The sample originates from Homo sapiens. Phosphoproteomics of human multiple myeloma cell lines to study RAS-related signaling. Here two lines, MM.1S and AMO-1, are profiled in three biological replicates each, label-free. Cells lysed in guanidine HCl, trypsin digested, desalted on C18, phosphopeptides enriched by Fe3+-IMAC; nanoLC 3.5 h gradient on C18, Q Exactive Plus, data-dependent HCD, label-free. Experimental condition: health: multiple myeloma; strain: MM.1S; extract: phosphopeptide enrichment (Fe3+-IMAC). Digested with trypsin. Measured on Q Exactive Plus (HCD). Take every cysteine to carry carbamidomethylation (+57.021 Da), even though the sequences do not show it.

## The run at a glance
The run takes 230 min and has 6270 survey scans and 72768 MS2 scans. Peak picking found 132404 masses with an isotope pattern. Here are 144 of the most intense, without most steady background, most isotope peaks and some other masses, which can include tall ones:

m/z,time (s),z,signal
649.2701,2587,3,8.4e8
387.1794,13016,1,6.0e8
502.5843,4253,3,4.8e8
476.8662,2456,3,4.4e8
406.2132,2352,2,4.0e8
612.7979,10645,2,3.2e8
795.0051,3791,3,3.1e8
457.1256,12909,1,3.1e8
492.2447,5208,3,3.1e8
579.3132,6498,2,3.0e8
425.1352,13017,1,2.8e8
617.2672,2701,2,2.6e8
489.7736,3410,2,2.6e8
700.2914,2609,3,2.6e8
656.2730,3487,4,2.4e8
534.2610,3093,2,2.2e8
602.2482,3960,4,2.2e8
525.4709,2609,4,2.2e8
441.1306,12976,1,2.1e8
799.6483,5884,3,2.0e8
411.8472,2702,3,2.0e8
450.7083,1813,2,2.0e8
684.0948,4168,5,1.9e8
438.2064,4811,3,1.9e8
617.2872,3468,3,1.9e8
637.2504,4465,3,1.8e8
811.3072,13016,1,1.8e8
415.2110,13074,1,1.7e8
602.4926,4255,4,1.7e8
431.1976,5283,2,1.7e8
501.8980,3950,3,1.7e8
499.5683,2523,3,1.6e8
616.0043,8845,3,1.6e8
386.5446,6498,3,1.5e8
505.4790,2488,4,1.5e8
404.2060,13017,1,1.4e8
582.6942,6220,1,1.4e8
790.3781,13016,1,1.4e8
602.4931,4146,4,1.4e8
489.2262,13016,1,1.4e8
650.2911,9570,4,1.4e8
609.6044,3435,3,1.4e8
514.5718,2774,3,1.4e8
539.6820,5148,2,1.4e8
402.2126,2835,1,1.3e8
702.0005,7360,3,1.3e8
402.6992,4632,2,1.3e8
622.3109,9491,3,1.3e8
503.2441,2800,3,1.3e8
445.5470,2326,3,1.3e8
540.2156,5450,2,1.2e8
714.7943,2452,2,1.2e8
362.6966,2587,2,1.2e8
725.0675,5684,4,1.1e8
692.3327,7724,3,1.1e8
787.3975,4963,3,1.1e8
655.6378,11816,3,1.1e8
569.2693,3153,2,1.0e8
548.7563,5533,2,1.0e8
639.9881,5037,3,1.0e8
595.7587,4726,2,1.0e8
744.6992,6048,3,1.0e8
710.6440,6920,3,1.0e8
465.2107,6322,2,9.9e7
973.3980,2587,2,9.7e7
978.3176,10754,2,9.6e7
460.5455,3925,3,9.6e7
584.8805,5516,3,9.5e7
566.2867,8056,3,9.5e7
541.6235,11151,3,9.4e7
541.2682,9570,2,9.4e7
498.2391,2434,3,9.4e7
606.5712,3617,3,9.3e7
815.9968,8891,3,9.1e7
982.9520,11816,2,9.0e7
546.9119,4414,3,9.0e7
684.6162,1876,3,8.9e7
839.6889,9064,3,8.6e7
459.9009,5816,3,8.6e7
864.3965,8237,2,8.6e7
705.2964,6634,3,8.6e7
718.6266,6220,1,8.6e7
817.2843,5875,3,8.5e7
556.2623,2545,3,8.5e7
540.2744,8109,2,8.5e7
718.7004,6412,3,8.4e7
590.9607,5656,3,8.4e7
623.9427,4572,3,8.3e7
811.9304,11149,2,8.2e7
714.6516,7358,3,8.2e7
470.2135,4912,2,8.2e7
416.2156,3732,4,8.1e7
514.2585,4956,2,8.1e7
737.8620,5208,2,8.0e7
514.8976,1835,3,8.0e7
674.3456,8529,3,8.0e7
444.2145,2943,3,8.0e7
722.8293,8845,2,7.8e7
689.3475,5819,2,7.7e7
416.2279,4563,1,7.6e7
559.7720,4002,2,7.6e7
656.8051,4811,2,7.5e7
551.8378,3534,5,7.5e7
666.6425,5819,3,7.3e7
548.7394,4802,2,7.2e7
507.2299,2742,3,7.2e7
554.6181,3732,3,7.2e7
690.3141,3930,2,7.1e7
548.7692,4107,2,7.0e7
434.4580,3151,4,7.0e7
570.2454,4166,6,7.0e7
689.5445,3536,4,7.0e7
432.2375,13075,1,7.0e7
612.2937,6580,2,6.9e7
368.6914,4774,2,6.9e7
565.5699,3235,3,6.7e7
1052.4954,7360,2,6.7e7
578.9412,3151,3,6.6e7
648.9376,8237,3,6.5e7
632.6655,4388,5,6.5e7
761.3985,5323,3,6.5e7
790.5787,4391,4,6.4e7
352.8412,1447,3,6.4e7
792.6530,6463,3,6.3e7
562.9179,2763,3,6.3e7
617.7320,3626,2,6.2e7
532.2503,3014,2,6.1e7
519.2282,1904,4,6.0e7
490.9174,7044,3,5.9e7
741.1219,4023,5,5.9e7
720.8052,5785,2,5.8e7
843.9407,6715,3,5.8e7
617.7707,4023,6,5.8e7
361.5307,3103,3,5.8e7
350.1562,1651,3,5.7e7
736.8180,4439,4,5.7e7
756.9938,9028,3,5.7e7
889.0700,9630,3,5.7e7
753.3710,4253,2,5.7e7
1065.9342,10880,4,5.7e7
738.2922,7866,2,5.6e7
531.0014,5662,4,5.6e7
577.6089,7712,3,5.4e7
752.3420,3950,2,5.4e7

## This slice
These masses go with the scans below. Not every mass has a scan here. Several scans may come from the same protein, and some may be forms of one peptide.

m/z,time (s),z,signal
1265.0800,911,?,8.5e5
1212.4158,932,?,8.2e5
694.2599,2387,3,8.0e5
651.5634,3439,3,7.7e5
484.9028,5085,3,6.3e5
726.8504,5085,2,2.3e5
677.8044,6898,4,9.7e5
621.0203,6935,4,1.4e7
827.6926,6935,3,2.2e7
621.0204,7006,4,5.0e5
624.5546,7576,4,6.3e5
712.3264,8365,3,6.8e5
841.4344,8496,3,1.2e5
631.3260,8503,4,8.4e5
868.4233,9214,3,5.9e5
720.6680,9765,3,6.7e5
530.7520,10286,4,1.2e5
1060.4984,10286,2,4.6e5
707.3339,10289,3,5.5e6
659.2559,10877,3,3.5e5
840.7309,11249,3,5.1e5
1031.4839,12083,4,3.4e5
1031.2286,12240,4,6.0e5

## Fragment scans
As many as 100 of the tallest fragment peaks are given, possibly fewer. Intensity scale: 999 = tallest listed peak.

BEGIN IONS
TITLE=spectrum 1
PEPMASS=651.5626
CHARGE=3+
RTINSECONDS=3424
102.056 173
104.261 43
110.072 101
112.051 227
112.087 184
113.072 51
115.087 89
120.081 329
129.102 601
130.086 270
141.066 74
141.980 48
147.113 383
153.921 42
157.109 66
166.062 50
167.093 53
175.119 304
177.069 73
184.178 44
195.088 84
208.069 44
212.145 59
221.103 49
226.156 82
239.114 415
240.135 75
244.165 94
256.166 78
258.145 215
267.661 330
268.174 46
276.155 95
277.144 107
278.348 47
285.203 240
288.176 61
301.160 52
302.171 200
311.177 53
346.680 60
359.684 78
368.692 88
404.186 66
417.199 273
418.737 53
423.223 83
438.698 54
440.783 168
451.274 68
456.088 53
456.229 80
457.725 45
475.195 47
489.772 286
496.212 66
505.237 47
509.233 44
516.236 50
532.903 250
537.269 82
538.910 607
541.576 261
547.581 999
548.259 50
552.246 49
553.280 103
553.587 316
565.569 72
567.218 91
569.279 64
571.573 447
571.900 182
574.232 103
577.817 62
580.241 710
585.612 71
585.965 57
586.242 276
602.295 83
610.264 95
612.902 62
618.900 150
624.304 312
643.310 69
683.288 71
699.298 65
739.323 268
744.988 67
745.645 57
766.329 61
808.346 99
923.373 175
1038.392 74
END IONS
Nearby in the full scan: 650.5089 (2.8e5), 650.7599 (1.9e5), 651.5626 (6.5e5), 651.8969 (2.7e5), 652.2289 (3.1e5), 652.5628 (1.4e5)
Sequence: RKPS(+79.97)TS(+79.97)DDS(+79.97)DSNFEK, 50% / RKPS(+79.97)T(+79.97)SDDS(+79.97)DSNFEK, 25% / RKPST(+79.97)S(+79.97)DDS(+79.97)DSNFEK, 20%
Positional isomers that this scan does not fully resolve.
Source protein: DNA topoisomerase 2-alpha (TOP2A, P11388)
Fragment annotation, taking the likeliest candidate:
102.056,imm(E)
112.087,imm(R-17)
120.081,imm(F)
129.102,y1-18
130.086,y1-17
147.113,y1
258.145,y2-18
268.174,b2-17
276.155,y2
285.203,b2
423.223,y3
451.274,b4-98
475.195,b8-98(2+)
537.269,y4
618.900,parent-98(3+)
624.304,y5
739.323,y6
808.346,y7-98
923.373,y8-98
1038.392,y9-98

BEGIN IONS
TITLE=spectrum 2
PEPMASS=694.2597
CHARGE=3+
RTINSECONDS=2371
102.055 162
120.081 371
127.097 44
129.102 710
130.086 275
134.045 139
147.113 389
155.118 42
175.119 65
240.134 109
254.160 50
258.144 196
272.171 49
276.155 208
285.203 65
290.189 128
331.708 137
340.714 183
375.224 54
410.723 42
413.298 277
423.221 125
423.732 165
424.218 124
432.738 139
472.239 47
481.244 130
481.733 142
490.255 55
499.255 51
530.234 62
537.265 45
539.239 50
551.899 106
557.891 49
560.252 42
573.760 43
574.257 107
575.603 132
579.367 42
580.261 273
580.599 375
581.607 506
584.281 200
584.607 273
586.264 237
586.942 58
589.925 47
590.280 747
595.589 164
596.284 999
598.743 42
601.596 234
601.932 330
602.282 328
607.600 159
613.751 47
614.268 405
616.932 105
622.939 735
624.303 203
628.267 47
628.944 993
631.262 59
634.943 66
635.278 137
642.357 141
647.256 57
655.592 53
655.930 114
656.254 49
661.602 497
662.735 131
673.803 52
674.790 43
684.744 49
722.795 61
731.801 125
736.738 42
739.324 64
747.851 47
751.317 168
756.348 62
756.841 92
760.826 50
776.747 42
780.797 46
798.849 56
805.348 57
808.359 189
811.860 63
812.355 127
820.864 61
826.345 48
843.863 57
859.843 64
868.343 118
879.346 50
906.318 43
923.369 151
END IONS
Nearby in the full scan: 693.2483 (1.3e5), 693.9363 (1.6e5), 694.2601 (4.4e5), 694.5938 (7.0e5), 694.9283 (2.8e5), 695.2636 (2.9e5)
Sequence: KRKPS(+79.97)TS(+79.97)DDS(+79.97)DSNFEK, 85% / KRKPS(+79.97)T(+79.97)SDDS(+79.97)DSNFEK, 5% / KRKPST(+79.97)S(+79.97)DDS(+79.97)DSNFEK, 5%
Positional isomers that this scan does not fully resolve.
Source protein: DNA topoisomerase 2-alpha (TOP2A, P11388)
Fragment annotation, taking the likeliest candidate:
102.055,imm(E)
120.081,imm(F)
129.102,y1-18
130.086,y1-17
147.113,y1
258.144,y2-18
276.155,y2
285.203,b2
290.189,b5-98(2+)
340.714,b6-98(2+)
413.298,b3
423.221,y3
424.218,b7-98(2+)
481.733,b8-98(2+)
537.265,y4
539.239,b9-98(2+)
579.367,b5-98
624.303,y5
661.602,parent-98(3+)
739.324,y6
780.797,b13-98(2+)
808.359,y7-98
906.318,y7
923.369,y8-98

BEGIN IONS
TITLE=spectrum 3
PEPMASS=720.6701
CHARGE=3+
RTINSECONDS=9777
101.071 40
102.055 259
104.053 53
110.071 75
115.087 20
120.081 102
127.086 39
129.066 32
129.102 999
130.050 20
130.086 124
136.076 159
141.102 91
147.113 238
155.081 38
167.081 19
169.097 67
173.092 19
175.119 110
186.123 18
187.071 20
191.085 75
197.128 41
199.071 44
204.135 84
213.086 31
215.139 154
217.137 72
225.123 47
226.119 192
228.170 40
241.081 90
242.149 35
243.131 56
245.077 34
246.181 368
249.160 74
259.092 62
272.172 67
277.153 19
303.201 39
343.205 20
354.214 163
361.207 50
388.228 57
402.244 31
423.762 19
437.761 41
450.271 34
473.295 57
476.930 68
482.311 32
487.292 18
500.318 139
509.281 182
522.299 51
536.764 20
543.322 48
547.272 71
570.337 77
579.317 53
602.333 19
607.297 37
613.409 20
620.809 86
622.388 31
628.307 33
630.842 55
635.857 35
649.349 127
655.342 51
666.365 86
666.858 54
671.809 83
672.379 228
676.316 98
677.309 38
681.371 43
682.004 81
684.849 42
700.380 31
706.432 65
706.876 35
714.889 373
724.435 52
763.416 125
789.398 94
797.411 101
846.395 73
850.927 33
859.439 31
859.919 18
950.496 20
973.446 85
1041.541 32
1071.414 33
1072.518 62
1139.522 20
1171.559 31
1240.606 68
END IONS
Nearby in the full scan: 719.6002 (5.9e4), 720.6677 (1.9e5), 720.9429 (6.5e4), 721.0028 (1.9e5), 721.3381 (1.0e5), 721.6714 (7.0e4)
Sequence: ELKPQKS(+79.97)VVS(+79.97)DLEADDVK, 99%
Source protein: DNA topoisomerase 2-alpha (TOP2A, P11388)
Fragment annotation:
101.071,imm(Q)
102.055,a1
129.102,y1-18
130.086,y1-17
147.113,y1
215.139,a2
225.123,b2-18
228.170,y2-18
243.131,b2
246.181,y2
354.214,internal-KPQ
361.207,y3
450.271,b4-18
482.311,internal-KPQK
536.764,y10-98(2+)
547.272,y5
579.317,b5-17
676.316,y6
724.435,b6
789.398,y7
846.395,y15-98(2+)
973.446,y9-98
1071.414,y9
1072.518,y10-98

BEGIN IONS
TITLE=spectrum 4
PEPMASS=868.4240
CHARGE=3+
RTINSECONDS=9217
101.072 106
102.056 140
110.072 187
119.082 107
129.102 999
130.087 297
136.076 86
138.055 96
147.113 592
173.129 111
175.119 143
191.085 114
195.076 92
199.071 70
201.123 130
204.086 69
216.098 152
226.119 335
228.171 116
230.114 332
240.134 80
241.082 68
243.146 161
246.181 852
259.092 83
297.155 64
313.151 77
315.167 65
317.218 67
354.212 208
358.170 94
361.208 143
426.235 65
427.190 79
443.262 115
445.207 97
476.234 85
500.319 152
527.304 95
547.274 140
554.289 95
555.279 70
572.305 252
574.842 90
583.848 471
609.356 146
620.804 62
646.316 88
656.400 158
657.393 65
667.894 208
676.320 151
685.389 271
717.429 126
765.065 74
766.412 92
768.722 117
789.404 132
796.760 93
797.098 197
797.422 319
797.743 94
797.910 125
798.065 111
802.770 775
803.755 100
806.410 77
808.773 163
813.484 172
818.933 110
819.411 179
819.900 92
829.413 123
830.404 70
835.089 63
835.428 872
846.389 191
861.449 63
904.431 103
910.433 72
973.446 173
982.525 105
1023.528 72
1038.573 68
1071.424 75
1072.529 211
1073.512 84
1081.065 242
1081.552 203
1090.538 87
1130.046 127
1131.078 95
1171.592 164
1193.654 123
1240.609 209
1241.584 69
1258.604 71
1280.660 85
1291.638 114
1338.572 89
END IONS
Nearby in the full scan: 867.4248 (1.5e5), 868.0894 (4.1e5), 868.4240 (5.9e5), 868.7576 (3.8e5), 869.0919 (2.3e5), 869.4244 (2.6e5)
Sequence: LSNKELKPQKS(+79.97)VVS(+79.97)DLEADDVK isolated at M+1, 99%
Source protein: DNA topoisomerase 2-alpha (TOP2A, P11388)
Fragment annotation:
101.072,imm(Q)
102.056,imm(E)
129.102,y1-18
130.087,y1-17
147.113,y1
173.129,a2
201.123,b2
226.119,internal-PQ
228.171,y2-18
243.146,internal-NK
246.181,y2
297.155,b3-18
315.167,b3
354.212,internal-KPQ
361.208,y3
426.235,b4-17
443.262,b4
476.234,y4
547.274,y5
554.289,b5-18
555.279,b5-17
572.305,b5
574.842,b10-18(2+)
583.848,b10(2+)
657.393,a6
667.894,b12-98(2+)
676.320,y6
685.389,b6
717.429,b13-98(2+)
766.412,b13(2+)
789.404,y7
813.484,b7
835.428,parent-98(3+)
846.389,y15-98(2+)
904.431,y8
973.446,y9-98
1071.424,y9
1130.046,b20-98(2+)
1171.592,y11-98
1338.572,y12-98

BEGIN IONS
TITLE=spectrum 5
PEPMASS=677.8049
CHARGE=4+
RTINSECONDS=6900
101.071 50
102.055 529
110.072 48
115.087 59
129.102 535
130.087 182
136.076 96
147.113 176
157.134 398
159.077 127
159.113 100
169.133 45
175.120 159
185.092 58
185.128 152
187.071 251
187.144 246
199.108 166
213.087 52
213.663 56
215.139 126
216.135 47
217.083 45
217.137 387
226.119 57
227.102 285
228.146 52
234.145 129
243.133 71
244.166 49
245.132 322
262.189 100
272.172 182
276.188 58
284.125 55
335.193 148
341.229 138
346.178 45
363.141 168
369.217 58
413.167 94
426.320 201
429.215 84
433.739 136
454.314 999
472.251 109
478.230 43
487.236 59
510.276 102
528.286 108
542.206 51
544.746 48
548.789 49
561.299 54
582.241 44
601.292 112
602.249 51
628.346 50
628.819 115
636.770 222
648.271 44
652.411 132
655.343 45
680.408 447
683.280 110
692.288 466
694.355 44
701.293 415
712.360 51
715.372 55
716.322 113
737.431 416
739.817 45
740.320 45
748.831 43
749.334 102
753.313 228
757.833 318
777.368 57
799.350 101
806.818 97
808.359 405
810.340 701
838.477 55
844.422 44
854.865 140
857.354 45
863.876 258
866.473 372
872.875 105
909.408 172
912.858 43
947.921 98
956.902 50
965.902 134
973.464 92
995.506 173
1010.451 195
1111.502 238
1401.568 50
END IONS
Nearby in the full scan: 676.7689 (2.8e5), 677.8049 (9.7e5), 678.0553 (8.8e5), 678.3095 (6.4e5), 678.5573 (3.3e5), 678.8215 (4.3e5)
Sequence: ARLLPEGEETLES(+79.97)DDEKDEHTSK, 99%
Source protein: UPF0690 protein C1orf52 (C1orf52, Q8N6N3)
Fragment annotation:
102.055,imm(E)
110.072,imm(H)
129.102,y1-18
130.087,y1-17
147.113,y1
216.135,y2-18
228.146,b2
234.145,y2
276.188,b5(2+)
284.125,internal-PEG
335.193,y3
341.229,b3
369.217,b7(2+)
413.167,internal-PEGE
426.320,a4
433.739,b8(2+)
454.314,b4
472.251,y4
478.230,y8-18(2+)
487.236,y8(2+)
542.206,internal-PEGEE
544.746,y9(2+)
548.789,b10(2+)
601.292,y5
636.770,y11-98(2+)
652.411,a6
680.408,b6
701.293,y12-98(2+)
716.322,y6
737.431,b7
757.833,y13-98(2+)
806.818,y13(2+)
808.359,y14-98(2+)
838.477,a8
844.422,y7
857.354,y14(2+)
866.473,b8
872.875,y15-98(2+)
912.858,y15-18(2+)
965.902,y17-98(2+)
973.464,y8
995.506,b9
1401.568,y12-98

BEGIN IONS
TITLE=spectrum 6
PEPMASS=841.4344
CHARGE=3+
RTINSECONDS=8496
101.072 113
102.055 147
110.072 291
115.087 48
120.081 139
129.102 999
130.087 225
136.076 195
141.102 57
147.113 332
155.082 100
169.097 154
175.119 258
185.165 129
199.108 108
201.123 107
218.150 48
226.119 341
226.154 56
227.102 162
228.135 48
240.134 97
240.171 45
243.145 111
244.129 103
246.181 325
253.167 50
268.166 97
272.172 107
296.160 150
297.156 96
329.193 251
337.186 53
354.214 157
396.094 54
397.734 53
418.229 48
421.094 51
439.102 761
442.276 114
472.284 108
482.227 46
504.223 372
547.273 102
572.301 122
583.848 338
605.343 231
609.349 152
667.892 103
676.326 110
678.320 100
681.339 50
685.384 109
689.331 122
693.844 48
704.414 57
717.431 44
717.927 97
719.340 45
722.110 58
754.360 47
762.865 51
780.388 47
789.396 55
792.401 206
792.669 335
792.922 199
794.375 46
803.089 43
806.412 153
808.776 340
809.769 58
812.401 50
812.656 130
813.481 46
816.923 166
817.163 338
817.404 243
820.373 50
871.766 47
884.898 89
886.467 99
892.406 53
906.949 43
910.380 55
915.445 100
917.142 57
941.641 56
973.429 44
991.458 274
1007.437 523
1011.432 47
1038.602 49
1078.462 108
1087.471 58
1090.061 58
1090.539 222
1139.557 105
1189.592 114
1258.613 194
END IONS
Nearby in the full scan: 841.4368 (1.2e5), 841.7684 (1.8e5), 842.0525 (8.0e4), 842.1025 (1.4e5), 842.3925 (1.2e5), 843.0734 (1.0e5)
Relative to scan 3, the neutral mass is about 362.29 Da heavier. Recurring here: that scan's y1, y2, y5 and y7.
Sequence: LSNKELKPQKS(+79.97)VVSDLEADDVK, 99%
Source protein: DNA topoisomerase 2-alpha (TOP2A, P11388)
Fragment annotation:
101.072,imm(Q)
102.055,imm(E)
129.102,y1-18
130.087,y1-17
147.113,y1
201.123,b2
246.181,y2
297.156,b3-18
354.214,internal-KPQ
547.273,y5
572.301,b5
583.848,b10(2+)
667.892,b12-98(2+)
685.384,b6
717.431,b13-98(2+)
789.396,y7
806.412,y15-98(2+)
808.776,parent-98(3+)
813.481,b7
991.458,y9
1038.602,b9
1090.061,b20-98(2+)
1090.539,y10
1189.592,y11
1258.613,y12-98

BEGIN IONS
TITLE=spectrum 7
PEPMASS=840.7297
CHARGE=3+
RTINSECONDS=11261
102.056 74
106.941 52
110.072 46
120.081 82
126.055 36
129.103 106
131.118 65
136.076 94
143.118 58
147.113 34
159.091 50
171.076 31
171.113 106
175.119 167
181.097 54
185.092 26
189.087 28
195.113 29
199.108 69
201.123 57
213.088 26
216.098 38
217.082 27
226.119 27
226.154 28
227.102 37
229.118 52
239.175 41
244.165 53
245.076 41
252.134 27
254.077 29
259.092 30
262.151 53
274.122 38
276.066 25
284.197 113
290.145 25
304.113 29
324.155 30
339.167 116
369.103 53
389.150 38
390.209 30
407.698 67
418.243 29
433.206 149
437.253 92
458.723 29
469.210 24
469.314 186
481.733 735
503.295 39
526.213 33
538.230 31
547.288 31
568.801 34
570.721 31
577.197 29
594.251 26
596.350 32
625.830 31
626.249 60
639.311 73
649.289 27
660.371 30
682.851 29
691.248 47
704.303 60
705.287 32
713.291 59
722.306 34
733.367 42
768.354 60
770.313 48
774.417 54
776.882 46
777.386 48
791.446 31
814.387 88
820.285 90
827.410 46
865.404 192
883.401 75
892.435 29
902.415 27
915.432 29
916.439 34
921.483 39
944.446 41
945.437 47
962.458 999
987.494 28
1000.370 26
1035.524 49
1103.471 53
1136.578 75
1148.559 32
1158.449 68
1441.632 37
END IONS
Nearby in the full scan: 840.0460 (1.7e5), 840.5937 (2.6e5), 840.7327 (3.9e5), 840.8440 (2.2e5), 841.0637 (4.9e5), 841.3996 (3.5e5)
Sequence: GLIPSS(+79.97)PQNEPTASVPPESDVYR, 60% / GLIPS(+79.97)SPQNEPTASVPPESDVYR, 25%
Positional isomers that this scan does not fully resolve.
Source protein: Isoform 2 of PDZ and LIM domain protein 3 (PDLIM3, Q53GG5-2)
Fragment annotation, taking the likeliest candidate:
102.056,imm(E)
136.076,imm(Y)
143.118,a2
171.113,b2
175.119,y1
181.097,internal-PT-18
185.092,internal-PS
189.087,internal-ES-28
195.113,internal-PP
199.108,internal-PT
217.082,internal-ES
226.119,internal-PQ
227.102,internal-EP
284.197,b3
324.155,internal-PPE
433.206,y7(2+)
437.253,y3
481.733,y8(2+)
526.213,internal-PPESD
639.311,y5
691.248,internal-PSS(+79.97)PQN
768.354,y6
865.404,y7
944.446,y8-18
945.437,y8-17
962.458,y8
1103.471,b10
1148.559,y10
1441.632,b14-18

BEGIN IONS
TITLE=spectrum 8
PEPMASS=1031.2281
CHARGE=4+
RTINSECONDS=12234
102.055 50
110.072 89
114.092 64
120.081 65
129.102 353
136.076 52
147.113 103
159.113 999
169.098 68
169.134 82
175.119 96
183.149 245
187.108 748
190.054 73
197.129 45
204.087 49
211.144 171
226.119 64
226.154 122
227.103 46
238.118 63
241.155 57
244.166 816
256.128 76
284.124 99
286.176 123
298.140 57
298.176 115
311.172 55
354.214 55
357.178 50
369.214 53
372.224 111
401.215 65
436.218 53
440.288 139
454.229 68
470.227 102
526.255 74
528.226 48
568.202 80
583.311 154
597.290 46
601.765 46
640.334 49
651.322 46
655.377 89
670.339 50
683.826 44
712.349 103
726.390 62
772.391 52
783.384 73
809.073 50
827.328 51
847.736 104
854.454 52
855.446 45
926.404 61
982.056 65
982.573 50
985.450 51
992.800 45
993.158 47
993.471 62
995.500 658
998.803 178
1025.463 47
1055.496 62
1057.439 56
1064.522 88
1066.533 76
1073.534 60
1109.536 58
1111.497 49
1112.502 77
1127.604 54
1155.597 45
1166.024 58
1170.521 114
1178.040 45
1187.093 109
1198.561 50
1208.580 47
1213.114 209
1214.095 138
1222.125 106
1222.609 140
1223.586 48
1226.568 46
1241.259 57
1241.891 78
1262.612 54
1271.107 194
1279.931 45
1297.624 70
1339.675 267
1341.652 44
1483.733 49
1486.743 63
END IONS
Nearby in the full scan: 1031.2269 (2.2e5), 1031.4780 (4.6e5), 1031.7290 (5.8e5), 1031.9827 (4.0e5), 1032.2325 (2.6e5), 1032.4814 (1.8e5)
Sequence: SVVS(+79.97)DLEADDVKGSVPLSSS(+79.97)PPATHFPDETEITNPVPK, 70% / SVVS(+79.97)DLEADDVKGSVPLSS(+79.97)SPPATHFPDETEITNPVPK, 10% / SVVS(+79.97)DLEADDVKGSVPLS(+79.97)SSPPATHFPDETEITNPVPK, 5% / SVVSDLEADDVKGS(+79.97)VPLSSS(+79.97)PPATHFPDETEITNPVPK, 5%
Positional isomers that this scan does not fully resolve.
Source protein: DNA topoisomerase 2-alpha (TOP2A, P11388)
Fragment annotation, taking the likeliest candidate:
102.055,imm(E)
110.072,imm(H)
120.081,imm(F)
129.102,y1-18
147.113,y1
159.113,a2
169.098,b2-18
169.134,internal-VP-28
183.149,internal-PL-28
187.108,b2
197.129,internal-VP
211.144,internal-PL
226.154,y2-18
244.166,y2
286.176,b3
298.176,internal-PLS
311.172,internal-NPV
372.224,internal-VKGS
440.288,y4
470.227,b5-98
568.202,b5
583.311,b6-98
651.322,internal-PPATHF
655.377,y6
670.339,y12(2+)
712.349,b7-98
783.384,b8-98
847.736,y23(3+)
995.500,y18(2+)
1073.534,y20-98(2+)
1112.502,b11-98
1127.604,y10
1166.024,y21(2+)
1271.107,y23(2+)
1297.624,b13-98
1339.675,y12
1483.733,b15-98
1486.743,y13

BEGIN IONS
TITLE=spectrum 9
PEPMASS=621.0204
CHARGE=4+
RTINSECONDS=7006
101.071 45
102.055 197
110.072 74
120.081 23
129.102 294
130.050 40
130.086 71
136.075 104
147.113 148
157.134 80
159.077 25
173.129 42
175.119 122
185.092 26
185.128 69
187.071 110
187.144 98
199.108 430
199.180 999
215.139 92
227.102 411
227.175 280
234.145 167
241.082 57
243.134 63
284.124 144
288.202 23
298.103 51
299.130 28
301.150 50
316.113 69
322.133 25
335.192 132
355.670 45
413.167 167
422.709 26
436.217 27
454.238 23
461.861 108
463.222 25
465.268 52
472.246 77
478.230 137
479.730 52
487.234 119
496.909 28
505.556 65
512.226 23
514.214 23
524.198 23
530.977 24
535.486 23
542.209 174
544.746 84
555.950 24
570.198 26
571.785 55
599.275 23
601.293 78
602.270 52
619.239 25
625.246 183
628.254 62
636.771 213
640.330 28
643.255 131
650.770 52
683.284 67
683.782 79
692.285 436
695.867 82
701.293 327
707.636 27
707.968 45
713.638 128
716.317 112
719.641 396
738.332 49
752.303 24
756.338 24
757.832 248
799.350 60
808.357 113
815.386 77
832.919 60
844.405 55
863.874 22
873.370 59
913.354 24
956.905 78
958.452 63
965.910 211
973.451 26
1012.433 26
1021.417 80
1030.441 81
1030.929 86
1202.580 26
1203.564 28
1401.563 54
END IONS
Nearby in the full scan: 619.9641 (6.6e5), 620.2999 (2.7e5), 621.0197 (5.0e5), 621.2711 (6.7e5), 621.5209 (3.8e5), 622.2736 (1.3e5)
Compared with scan 5, this peptide measures about 227.14 Da lighter. The peaks in common include scan 5's y3, y4, y5, y6, y7, y8, y8(2+) and y9(2+). Shifted by that mass: that scan's b4 to 227.175 (b2 here).
Sequence: LLPEGEETLES(+79.97)DDEKDEHTSK, 99%
Source protein: UPF0690 protein C1orf52 (C1orf52, Q8N6N3)
Fragment annotation:
102.055,imm(E)
110.072,imm(H)
129.102,y1-18
130.086,y1-17
147.113,y1
199.180,a2
227.175,b2
234.145,y2
284.124,internal-PEG
298.103,internal-EGE-18
301.150,y5(2+)
316.113,internal-EGE
335.192,y3
413.167,internal-PEGE
422.709,y7(2+)
454.238,y4-18
472.246,y4
478.230,y8-18(2+)
487.234,y8(2+)
542.209,internal-PEGEE
544.746,y9(2+)
601.293,y5
602.270,y10(2+)
636.771,y11-98(2+)
643.255,internal-PEGEET
701.293,y12-98(2+)
716.317,y6
752.303,y19(3+)
757.832,y13-98(2+)
808.357,y14-98(2+)
844.405,y7
913.354,y15-17(2+)
965.910,y17-98(2+)
973.451,y8
1030.441,y18-98(2+)
1401.563,y12-98

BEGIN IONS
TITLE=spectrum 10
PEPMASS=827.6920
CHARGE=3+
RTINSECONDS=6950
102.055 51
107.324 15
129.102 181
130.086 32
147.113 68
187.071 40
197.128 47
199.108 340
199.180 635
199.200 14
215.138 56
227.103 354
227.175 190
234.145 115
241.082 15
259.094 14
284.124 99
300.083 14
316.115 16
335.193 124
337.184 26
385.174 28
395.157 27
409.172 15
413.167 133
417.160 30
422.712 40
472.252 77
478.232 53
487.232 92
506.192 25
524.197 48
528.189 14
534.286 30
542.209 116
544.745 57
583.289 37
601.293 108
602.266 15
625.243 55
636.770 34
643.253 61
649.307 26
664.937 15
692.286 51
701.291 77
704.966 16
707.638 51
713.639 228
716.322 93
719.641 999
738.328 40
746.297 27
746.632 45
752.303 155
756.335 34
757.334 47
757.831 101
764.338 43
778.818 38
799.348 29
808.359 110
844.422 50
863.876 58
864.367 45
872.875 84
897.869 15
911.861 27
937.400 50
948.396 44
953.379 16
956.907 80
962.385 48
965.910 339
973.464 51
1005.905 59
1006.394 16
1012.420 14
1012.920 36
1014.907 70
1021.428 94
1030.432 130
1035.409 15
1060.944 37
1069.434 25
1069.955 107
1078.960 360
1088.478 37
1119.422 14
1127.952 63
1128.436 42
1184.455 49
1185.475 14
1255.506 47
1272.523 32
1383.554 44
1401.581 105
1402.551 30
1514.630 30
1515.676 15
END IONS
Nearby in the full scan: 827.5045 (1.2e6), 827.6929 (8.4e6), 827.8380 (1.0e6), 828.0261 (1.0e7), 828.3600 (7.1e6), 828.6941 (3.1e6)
The same neutral mass as scan 9, in a different charge state. Shared peaks include scan 9's y6, y7, y7(2+), y8, y8(2+), y9(2+), y10(2+) and y19(3+).
Sequence: LLPEGEETLES(+79.97)DDEKDEHTSK, 99%
Source protein: UPF0690 protein C1orf52 (C1orf52, Q8N6N3)
Fragment annotation:
102.055,imm(E)
129.102,y1-18
130.086,y1-17
147.113,y1
187.071,internal-EG
197.128,internal-TL-18
199.108,internal-PE-28
199.180,a2
215.138,internal-TL
227.103,internal-PE
227.175,b2
234.145,y2
241.082,internal-EE-18
259.094,internal-EE
284.124,internal-PEG
316.115,internal-EGE
335.193,y3
413.167,internal-PEGE
417.160,internal-GEET
422.712,y7(2+)
472.252,y4
478.232,y8-18(2+)
487.232,y8(2+)
542.209,internal-PEGEE
544.745,y9(2+)
583.289,y5-18
601.293,y5
602.266,y10(2+)
636.770,y11-98(2+)
643.253,internal-PEGEET
701.291,y12-98(2+)
716.322,y6
752.303,y19(3+)
757.831,y13-98(2+)
808.359,y14-98(2+)
844.422,y7
872.875,y15-98(2+)
937.400,y16-98(2+)
965.910,y17-98(2+)
973.464,y8
1005.905,y17-18(2+)
1006.394,y17-17(2+)
1014.907,y17(2+)
1030.432,y18-98(2+)
1078.960,y19-98(2+)
1088.478,y9
1119.422,y19-17(2+)
1127.952,y19(2+)
1272.523,y11-98
1401.581,y12-98

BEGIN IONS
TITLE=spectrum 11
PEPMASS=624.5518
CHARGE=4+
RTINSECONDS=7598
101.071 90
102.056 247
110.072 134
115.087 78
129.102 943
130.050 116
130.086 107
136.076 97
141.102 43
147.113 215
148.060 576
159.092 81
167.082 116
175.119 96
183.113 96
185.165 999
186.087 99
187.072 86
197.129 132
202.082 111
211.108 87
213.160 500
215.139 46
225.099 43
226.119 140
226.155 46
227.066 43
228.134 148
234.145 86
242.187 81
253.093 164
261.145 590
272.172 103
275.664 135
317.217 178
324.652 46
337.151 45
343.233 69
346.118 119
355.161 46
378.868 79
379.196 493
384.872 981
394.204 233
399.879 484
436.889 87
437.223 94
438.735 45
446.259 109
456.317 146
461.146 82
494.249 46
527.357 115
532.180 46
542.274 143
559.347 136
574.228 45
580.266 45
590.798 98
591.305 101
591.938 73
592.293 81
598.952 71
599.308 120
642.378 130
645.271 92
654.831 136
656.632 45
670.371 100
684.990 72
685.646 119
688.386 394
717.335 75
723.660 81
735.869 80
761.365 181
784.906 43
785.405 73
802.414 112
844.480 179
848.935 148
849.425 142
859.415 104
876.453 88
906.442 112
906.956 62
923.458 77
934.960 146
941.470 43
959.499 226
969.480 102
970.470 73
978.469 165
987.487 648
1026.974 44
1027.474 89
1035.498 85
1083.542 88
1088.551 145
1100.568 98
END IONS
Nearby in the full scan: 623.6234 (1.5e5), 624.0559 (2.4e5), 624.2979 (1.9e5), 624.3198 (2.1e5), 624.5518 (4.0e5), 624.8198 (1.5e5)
Sequence: KIKNENTEGS(+79.97)PQEDGVELEGLK isolated at M+1, 75% / KIKNENT(+79.97)EGSPQEDGVELEGLK isolated at M+1, 15%
Positional isomers that this scan does not fully resolve.
Source protein: DNA topoisomerase 2-alpha (TOP2A, P11388)
Fragment annotation, taking the likeliest candidate:
101.071,imm(Q)
102.056,imm(E)
129.102,y1-18
130.086,y1-17
147.113,y1
242.187,b2
317.217,y3
446.259,y4
542.274,b10-98(2+)
559.347,y5
590.798,b11-98(2+)
654.831,b12-98(2+)
670.371,y6-18
688.386,y6
844.480,y8
959.499,y9
1083.542,b10-98
1088.551,y10

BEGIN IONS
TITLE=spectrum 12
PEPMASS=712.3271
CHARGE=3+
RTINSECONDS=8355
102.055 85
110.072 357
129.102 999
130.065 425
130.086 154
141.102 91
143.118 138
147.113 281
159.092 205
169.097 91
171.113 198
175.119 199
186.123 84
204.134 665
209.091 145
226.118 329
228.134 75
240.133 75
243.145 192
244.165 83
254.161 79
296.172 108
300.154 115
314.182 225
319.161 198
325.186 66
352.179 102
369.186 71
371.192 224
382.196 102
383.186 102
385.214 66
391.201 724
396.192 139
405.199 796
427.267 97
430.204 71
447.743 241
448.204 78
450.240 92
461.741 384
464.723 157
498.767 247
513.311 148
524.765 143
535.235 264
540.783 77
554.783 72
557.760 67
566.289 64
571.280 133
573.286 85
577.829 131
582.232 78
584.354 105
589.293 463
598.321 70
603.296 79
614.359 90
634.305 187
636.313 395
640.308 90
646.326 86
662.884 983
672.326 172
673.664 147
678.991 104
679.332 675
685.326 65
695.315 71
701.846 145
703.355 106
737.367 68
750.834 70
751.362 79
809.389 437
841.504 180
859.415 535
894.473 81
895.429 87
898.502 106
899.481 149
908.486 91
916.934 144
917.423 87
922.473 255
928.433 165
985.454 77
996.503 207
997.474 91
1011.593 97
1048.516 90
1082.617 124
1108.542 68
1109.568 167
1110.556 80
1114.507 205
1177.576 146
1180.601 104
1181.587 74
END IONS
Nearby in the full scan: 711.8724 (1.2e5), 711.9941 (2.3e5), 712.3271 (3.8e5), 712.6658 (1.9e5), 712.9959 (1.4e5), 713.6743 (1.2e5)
Sequence: IDRGETHLWS(+79.97)PQVSEDGK isolated at M+1, 99%
Source protein: Isoform 2 of PDZ and LIM domain protein 3 (PDLIM3, Q53GG5-2) (or a close relative)
Fragment annotation:
102.055,imm(E)
110.072,imm(H)
129.102,y1-18
130.086,y1-17
147.113,y1
159.092,imm(W)
186.123,y2-18
204.134,y2
226.118,internal-PQ
228.134,internal-QV
319.161,y3
325.186,internal-PQV
396.192,b7-18(2+)
405.199,b7(2+)
448.204,y4
461.741,b8(2+)
464.723,y9-98(2+)
535.235,y5
554.783,b9(2+)
557.760,y10-98(2+)
571.280,b5
589.293,b10-98(2+)
634.305,y6
672.326,b6
679.332,parent-98(3+)
701.846,b12-98(2+)
750.834,b12(2+)
809.389,b7
859.415,y8
894.473,a8
916.934,b16-98(2+)
922.473,b8
928.433,y9-98
1108.542,b9
1114.507,y10-98
1177.576,b10-98

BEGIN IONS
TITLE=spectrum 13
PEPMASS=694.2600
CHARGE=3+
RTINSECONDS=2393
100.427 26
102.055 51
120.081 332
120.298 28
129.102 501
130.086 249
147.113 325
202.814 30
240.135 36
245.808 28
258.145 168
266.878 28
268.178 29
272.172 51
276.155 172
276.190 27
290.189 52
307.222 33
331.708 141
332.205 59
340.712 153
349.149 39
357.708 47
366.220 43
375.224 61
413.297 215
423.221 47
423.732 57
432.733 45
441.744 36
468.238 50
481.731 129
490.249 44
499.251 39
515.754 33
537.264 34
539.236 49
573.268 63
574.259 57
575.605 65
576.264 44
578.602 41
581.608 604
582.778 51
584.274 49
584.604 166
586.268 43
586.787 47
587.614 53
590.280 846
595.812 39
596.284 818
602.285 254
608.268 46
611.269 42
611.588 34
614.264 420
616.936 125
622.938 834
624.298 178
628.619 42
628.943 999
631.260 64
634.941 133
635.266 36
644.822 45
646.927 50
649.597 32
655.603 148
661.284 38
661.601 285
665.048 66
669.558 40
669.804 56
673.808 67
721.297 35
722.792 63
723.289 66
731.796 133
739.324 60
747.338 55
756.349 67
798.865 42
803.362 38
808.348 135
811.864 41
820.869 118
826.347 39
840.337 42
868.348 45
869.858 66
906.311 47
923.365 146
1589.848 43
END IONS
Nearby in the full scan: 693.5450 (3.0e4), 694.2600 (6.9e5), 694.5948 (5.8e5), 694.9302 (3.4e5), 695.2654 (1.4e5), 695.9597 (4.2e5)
Same precursor as scan 2 and at about the same time. The peaks in common include scan 2's b3, y1, y2, y3, y4, y5, y6 and y7.
Sequence: KRKPS(+79.97)TS(+79.97)DDS(+79.97)DSNFEK, 75% / KRKPST(+79.97)S(+79.97)DDS(+79.97)DSNFEK, 15% / KRKPS(+79.97)T(+79.97)SDDS(+79.97)DSNFEK, 5%
Positional isomers that this scan does not fully resolve.
Source protein: DNA topoisomerase 2-alpha (TOP2A, P11388)
Fragment annotation, taking the likeliest candidate:
102.055,imm(E)
120.081,imm(F)
129.102,y1-18
130.086,y1-17
147.113,y1
258.145,y2-18
268.178,b2-17
276.155,y2
290.189,b5-98(2+)
340.712,b6-98(2+)
349.149,internal-SNF
413.297,b3
423.221,y3
481.731,b8-98(2+)
537.264,y4
539.236,b9-98(2+)
624.298,y5
661.601,parent-98(3+)
739.324,y6
808.348,y7-98
906.311,y7
923.365,y8-98

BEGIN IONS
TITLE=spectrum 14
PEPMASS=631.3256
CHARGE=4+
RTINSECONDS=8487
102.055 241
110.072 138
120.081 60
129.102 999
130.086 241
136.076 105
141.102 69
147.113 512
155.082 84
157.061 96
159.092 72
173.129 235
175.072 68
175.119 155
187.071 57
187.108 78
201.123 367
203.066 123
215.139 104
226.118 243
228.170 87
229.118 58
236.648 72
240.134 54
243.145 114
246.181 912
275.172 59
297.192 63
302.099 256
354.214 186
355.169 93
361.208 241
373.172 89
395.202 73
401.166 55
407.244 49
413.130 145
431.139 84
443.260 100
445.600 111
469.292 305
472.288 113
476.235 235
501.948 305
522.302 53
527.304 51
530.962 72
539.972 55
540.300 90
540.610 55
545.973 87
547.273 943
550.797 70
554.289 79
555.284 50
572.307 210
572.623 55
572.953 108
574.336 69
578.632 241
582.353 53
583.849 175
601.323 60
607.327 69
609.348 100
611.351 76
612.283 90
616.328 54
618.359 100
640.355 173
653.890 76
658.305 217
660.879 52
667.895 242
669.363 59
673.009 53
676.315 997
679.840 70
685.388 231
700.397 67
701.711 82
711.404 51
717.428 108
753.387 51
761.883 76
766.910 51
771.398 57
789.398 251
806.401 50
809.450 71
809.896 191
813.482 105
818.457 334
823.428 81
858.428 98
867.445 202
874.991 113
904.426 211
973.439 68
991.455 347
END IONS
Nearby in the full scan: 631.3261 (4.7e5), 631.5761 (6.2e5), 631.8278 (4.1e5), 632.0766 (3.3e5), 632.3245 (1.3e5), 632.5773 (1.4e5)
The same neutral mass as scan 6, at another charge and at about the same time. The peaks in common include scan 6's b6, b7, b10(2+), y1, y2, y5, y7 and y9.
Sequence: LSNKELKPQKS(+79.97)VVSDLEADDVK, 99%
Source protein: DNA topoisomerase 2-alpha (TOP2A, P11388)
Fragment annotation:
102.055,imm(E)
129.102,y1-18
130.086,y1-17
147.113,y1
173.129,a2
175.072,internal-SD-28
187.071,internal-AD
187.108,internal-VS
201.123,b2
203.066,internal-SD
226.118,internal-PQ
228.170,y2-18
229.118,internal-DL
243.145,internal-NK
246.181,y2
302.099,internal-ADD
354.214,internal-KPQ
361.208,y3
395.202,y7(2+)
401.166,internal-ADDV
407.244,b7(2+)
431.139,internal-EADD
443.260,b4
476.235,y4
547.273,y5
554.289,b5-18
572.307,b5
578.632,b15(3+)
583.849,b10(2+)
616.328,b16(3+)
618.359,b11-98(2+)
658.305,y6-18
667.895,b12-98(2+)
676.315,y6
685.388,b6
717.428,b13-98(2+)
789.398,y7
813.482,b7
818.457,b15-98(2+)
867.445,b15(2+)
874.991,b16-98(2+)
904.426,y8
973.439,y9-18
991.455,y9

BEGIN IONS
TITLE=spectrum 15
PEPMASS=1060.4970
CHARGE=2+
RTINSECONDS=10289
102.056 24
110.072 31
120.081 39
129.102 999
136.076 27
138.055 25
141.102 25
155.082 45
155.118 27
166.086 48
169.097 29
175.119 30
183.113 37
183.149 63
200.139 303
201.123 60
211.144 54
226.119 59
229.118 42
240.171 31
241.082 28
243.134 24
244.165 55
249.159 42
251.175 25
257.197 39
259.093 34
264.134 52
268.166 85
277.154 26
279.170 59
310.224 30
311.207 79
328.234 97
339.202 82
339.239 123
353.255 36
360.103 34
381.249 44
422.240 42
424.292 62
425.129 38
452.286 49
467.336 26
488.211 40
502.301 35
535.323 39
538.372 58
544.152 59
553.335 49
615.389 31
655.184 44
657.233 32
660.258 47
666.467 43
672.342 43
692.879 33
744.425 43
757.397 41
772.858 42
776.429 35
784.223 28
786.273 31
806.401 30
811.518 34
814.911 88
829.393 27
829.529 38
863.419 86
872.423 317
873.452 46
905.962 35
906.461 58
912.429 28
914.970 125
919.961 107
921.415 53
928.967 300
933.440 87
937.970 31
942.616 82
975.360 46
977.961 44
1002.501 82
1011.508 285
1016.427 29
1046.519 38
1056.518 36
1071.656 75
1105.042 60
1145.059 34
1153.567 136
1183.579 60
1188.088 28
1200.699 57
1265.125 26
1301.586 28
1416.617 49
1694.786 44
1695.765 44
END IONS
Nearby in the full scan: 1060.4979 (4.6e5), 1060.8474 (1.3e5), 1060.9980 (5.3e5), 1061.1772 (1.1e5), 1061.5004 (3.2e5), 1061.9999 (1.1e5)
Sequence: AKKPIKYLEES(+79.97)DEDDLF, 99%
Source protein: DNA topoisomerase 2-alpha (TOP2A, P11388)
Fragment annotation:
102.056,imm(E)
120.081,imm(F)
136.076,imm(Y)
166.086,y1
183.113,b2-17
200.139,b2
279.170,y2
310.224,b3-18
311.207,b3-17
328.234,b3
339.239,internal-KPI
360.103,internal-DED
467.336,internal-KKPI
502.301,internal-PIKY
538.372,b5
615.389,internal-PIKYL
666.467,b6
692.879,b12-98(2+)
744.425,internal-PIKYLE
757.397,b13-98(2+)
811.518,b7-18
814.911,b14-98(2+)
829.529,b7
872.423,b15-98(2+)
921.415,b15(2+)
928.967,b16-98(2+)
942.616,b8
977.961,b16(2+)
1011.508,parent-98(2+)
1071.656,b9
1200.699,b10
1694.786,y14-98

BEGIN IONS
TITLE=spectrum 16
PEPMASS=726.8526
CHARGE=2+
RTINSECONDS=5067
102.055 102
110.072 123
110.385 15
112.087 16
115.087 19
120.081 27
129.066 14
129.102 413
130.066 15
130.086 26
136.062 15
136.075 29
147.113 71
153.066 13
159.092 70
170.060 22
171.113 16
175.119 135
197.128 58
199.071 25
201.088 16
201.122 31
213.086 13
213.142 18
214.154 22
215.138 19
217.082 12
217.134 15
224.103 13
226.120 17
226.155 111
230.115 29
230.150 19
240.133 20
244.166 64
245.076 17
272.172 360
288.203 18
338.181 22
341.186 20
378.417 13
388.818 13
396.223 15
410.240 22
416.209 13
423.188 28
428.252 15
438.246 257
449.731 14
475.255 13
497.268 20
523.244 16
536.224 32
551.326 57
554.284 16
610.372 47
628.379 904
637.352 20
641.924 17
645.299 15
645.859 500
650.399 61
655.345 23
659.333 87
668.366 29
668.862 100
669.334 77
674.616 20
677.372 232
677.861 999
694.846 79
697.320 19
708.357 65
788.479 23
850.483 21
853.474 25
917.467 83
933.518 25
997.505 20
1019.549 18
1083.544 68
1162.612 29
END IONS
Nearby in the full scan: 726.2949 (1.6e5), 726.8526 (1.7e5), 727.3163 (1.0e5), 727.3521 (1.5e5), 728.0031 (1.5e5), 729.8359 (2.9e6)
Sequence: KTQM(+15.99)AEVLPS(+79.97)PR, 99%
Source protein: DNA topoisomerase 2-alpha (TOP2A, P11388)
Fragment annotation:
102.055,imm(E)
112.087,imm(R-17)
175.119,y1
230.150,b2
272.172,y2
341.186,b3-17
438.246,y4-98
536.224,y4
551.326,y5-98
650.399,y6-98
677.861,parent-98(2+)
694.846,parent-64(2+)
850.483,y8-98
853.474,b8-64
997.505,b9-17
1083.544,b10-98

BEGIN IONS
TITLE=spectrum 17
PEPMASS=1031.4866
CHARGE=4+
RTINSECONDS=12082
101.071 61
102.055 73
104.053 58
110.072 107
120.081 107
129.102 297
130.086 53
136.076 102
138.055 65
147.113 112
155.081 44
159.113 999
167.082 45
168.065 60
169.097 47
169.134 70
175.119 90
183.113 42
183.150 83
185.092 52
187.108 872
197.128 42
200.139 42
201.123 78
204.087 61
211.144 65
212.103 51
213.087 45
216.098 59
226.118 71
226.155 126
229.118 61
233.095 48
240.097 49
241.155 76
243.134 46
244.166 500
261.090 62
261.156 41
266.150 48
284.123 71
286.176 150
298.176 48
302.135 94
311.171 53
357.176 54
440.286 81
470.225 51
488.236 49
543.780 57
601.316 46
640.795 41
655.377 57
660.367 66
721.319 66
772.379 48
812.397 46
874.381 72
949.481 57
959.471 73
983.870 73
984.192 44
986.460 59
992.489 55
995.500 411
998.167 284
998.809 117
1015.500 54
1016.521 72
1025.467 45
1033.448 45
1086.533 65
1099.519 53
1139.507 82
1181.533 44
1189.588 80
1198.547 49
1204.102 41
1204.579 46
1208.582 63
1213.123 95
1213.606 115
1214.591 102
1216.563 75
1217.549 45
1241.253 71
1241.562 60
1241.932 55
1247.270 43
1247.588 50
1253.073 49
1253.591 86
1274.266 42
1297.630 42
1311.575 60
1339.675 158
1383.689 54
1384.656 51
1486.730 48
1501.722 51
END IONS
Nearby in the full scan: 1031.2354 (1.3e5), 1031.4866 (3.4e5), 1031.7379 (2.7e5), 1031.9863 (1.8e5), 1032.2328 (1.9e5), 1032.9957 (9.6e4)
Sequence: SVVSDLEADDVKGSVPLS(+79.97)SS(+79.97)PPATHFPDETEITNPVPK isolated at M+1, 30% / SVVSDLEADDVKGS(+79.97)VPLSSS(+79.97)PPATHFPDETEITNPVPK isolated at M+1, 20% / SVVSDLEADDVKGSVPLSS(+79.97)S(+79.97)PPATHFPDETEITNPVPK isolated at M+1, 15% / SVVSDLEADDVKGS(+79.97)VPLS(+79.97)SSPPATHFPDETEITNPVPK isolated at M+1, 10%
Positional isomers that this scan does not fully resolve.
Source protein: DNA topoisomerase 2-alpha (TOP2A, P11388), if the peptide is right
Fragment annotation, taking the likeliest candidate:
102.055,imm(E)
110.072,imm(H)
120.081,imm(F)
129.102,y1-18
130.086,y1-17
147.113,y1
159.113,a2
169.097,b2-18
169.134,internal-VP-28
183.150,internal-PL-28
185.092,internal-PD-28
187.108,b2
197.128,internal-VP
201.123,internal-DL-28
211.144,internal-PL
212.103,internal-NP
213.087,internal-PD
216.098,internal-TN
226.155,y2-18
229.118,internal-DL
243.134,internal-LE
244.166,y2
266.150,internal-PPA
284.123,internal-VSD-18
286.176,b3
302.135,internal-VSD
311.171,internal-NPV
440.286,y4
470.225,b5-18
488.236,b5
601.316,b6
655.377,y6
812.397,y14(2+)
995.500,y18(2+)
1297.630,b13-18
1339.675,y12
1384.656,b14-18
1486.730,y13

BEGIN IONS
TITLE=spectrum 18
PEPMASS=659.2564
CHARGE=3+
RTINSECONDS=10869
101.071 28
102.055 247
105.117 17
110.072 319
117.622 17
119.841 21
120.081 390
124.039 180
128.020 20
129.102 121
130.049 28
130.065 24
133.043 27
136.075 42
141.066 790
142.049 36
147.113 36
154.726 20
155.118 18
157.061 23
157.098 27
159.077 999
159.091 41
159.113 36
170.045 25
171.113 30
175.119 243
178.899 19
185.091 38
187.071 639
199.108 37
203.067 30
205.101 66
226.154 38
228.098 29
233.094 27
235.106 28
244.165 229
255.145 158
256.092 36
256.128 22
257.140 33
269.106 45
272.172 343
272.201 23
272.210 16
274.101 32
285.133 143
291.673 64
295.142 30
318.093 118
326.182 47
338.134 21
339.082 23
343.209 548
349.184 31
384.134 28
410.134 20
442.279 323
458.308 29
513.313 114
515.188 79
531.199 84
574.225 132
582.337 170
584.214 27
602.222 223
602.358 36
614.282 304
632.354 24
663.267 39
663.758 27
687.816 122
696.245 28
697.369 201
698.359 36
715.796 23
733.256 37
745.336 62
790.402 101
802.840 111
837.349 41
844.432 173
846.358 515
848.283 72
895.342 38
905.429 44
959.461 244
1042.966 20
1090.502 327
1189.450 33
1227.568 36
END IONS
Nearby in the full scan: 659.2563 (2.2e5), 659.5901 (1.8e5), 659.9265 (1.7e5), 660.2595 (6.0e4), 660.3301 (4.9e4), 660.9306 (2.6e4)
Sequence: GESDDFHMDFDS(+79.97)AVAPR, 99%
Source protein: DNA topoisomerase 2-alpha (TOP2A, P11388)
Fragment annotation:
102.055,imm(E)
110.072,imm(H)
120.081,imm(F)
159.077,a2
171.113,internal-AV
175.119,y1
187.071,b2
203.067,internal-SD
255.145,y2-17
256.092,b3-18
257.140,internal-FH-28
269.106,internal-HM
272.172,y2
274.101,b3
285.133,internal-FH
291.673,y6-98(2+)
318.093,internal-SDD
326.182,y3-17
343.209,y3
349.184,y7-98(2+)
384.134,internal-HMD
442.279,y4
513.313,y5
515.188,internal-DDFH
531.199,internal-DFHM
582.337,y6-98
614.282,y11-98(2+)
663.267,y11(2+)
687.816,y12-98(2+)
697.369,y7-98
745.336,y13-98(2+)
802.840,y14-98(2+)
844.432,y8-98
846.358,y15-98(2+)
895.342,y15(2+)
959.461,y9-98
1090.502,y10-98
1227.568,y11-98

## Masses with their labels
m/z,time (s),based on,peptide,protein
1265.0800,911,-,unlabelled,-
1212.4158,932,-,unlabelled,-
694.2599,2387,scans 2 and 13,KRKPS(+79.97)TS(+79.97)DDS(+79.97)DSNFEK (site uncertain),TOP2A
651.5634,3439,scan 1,RKPS(+79.97)TS(+79.97)DDS(+79.97)DSNFEK (site uncertain),TOP2A
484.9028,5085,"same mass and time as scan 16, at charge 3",KTQM(+15.99)AEVLPS(+79.97)PR,TOP2A
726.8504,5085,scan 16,KTQM(+15.99)AEVLPS(+79.97)PR,TOP2A
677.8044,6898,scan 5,ARLLPEGEETLES(+79.97)DDEKDEHTSK,C1orf52
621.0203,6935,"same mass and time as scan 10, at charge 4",LLPEGEETLES(+79.97)DDEKDEHTSK,C1orf52
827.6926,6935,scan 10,LLPEGEETLES(+79.97)DDEKDEHTSK,C1orf52
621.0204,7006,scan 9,LLPEGEETLES(+79.97)DDEKDEHTSK,C1orf52
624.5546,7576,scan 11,KIKNENTEGS(+79.97)PQEDGVELEGLK isolated at M+1 (site uncertain),TOP2A
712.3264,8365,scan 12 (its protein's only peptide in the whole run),IDRGETHLWS(+79.97)PQVSEDGK isolated at M+1,PDLIM3 (or a close relative) (rests on one peptide)
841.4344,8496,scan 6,LSNKELKPQKS(+79.97)VVSDLEADDVK,TOP2A
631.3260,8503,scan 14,LSNKELKPQKS(+79.97)VVSDLEADDVK,TOP2A
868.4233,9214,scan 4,LSNKELKPQKS(+79.97)VVS(+79.97)DLEADDVK isolated at M+1,TOP2A
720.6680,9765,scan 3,ELKPQKS(+79.97)VVS(+79.97)DLEADDVK,TOP2A
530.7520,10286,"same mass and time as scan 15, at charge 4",AKKPIKYLEES(+79.97)DEDDLF,TOP2A
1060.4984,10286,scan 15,AKKPIKYLEES(+79.97)DEDDLF,TOP2A
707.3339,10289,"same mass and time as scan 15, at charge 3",AKKPIKYLEES(+79.97)DEDDLF,TOP2A
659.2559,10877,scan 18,GESDDFHMDFDS(+79.97)AVAPR,TOP2A
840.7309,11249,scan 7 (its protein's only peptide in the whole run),GLIPSS(+79.97)PQNEPTASVPPESDVYR (site uncertain),PDLIM3 (rests on one peptide)
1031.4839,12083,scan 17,SVVSDLEADDVKGSVPLS(+79.97)SS(+79.97)PPATHFPDETEITNPVPK isolated at M+1 (only a guess),"TOP2A, if the peptide is right"
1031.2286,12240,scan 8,SVVS(+79.97)DLEADDVKGSVPLSSS(+79.97)PPATHFPDETEITNPVPK (site uncertain),TOP2A

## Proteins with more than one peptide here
- Scans 1, 2, 3, 4, 6, 8, 11, 13, 14, 15, 16 and 18: 9 peptides of DNA topoisomerase 2-alpha (TOP2A, P11388). These scans cover residues 1204-1215, 1238-1259, 1364-1411, 1465-1480, 1493-1509 and 1515-1531 of its 1531 residues. Scan 17 may belong here too.
- Scans 5, 9 and 10: 2 peptides of UPF0690 protein C1orf52 (C1orf52, Q8N6N3). These scans cover residues 146-168 of its 182 residues.
- Scans 7 and 12: 2 peptides of Isoform 2 of PDZ and LIM domain protein 3 (PDLIM3, Q53GG5-2). These scans cover residues 80-97 and 165-187 of its 316 residues. 1 of the peptides could also come from a close relative.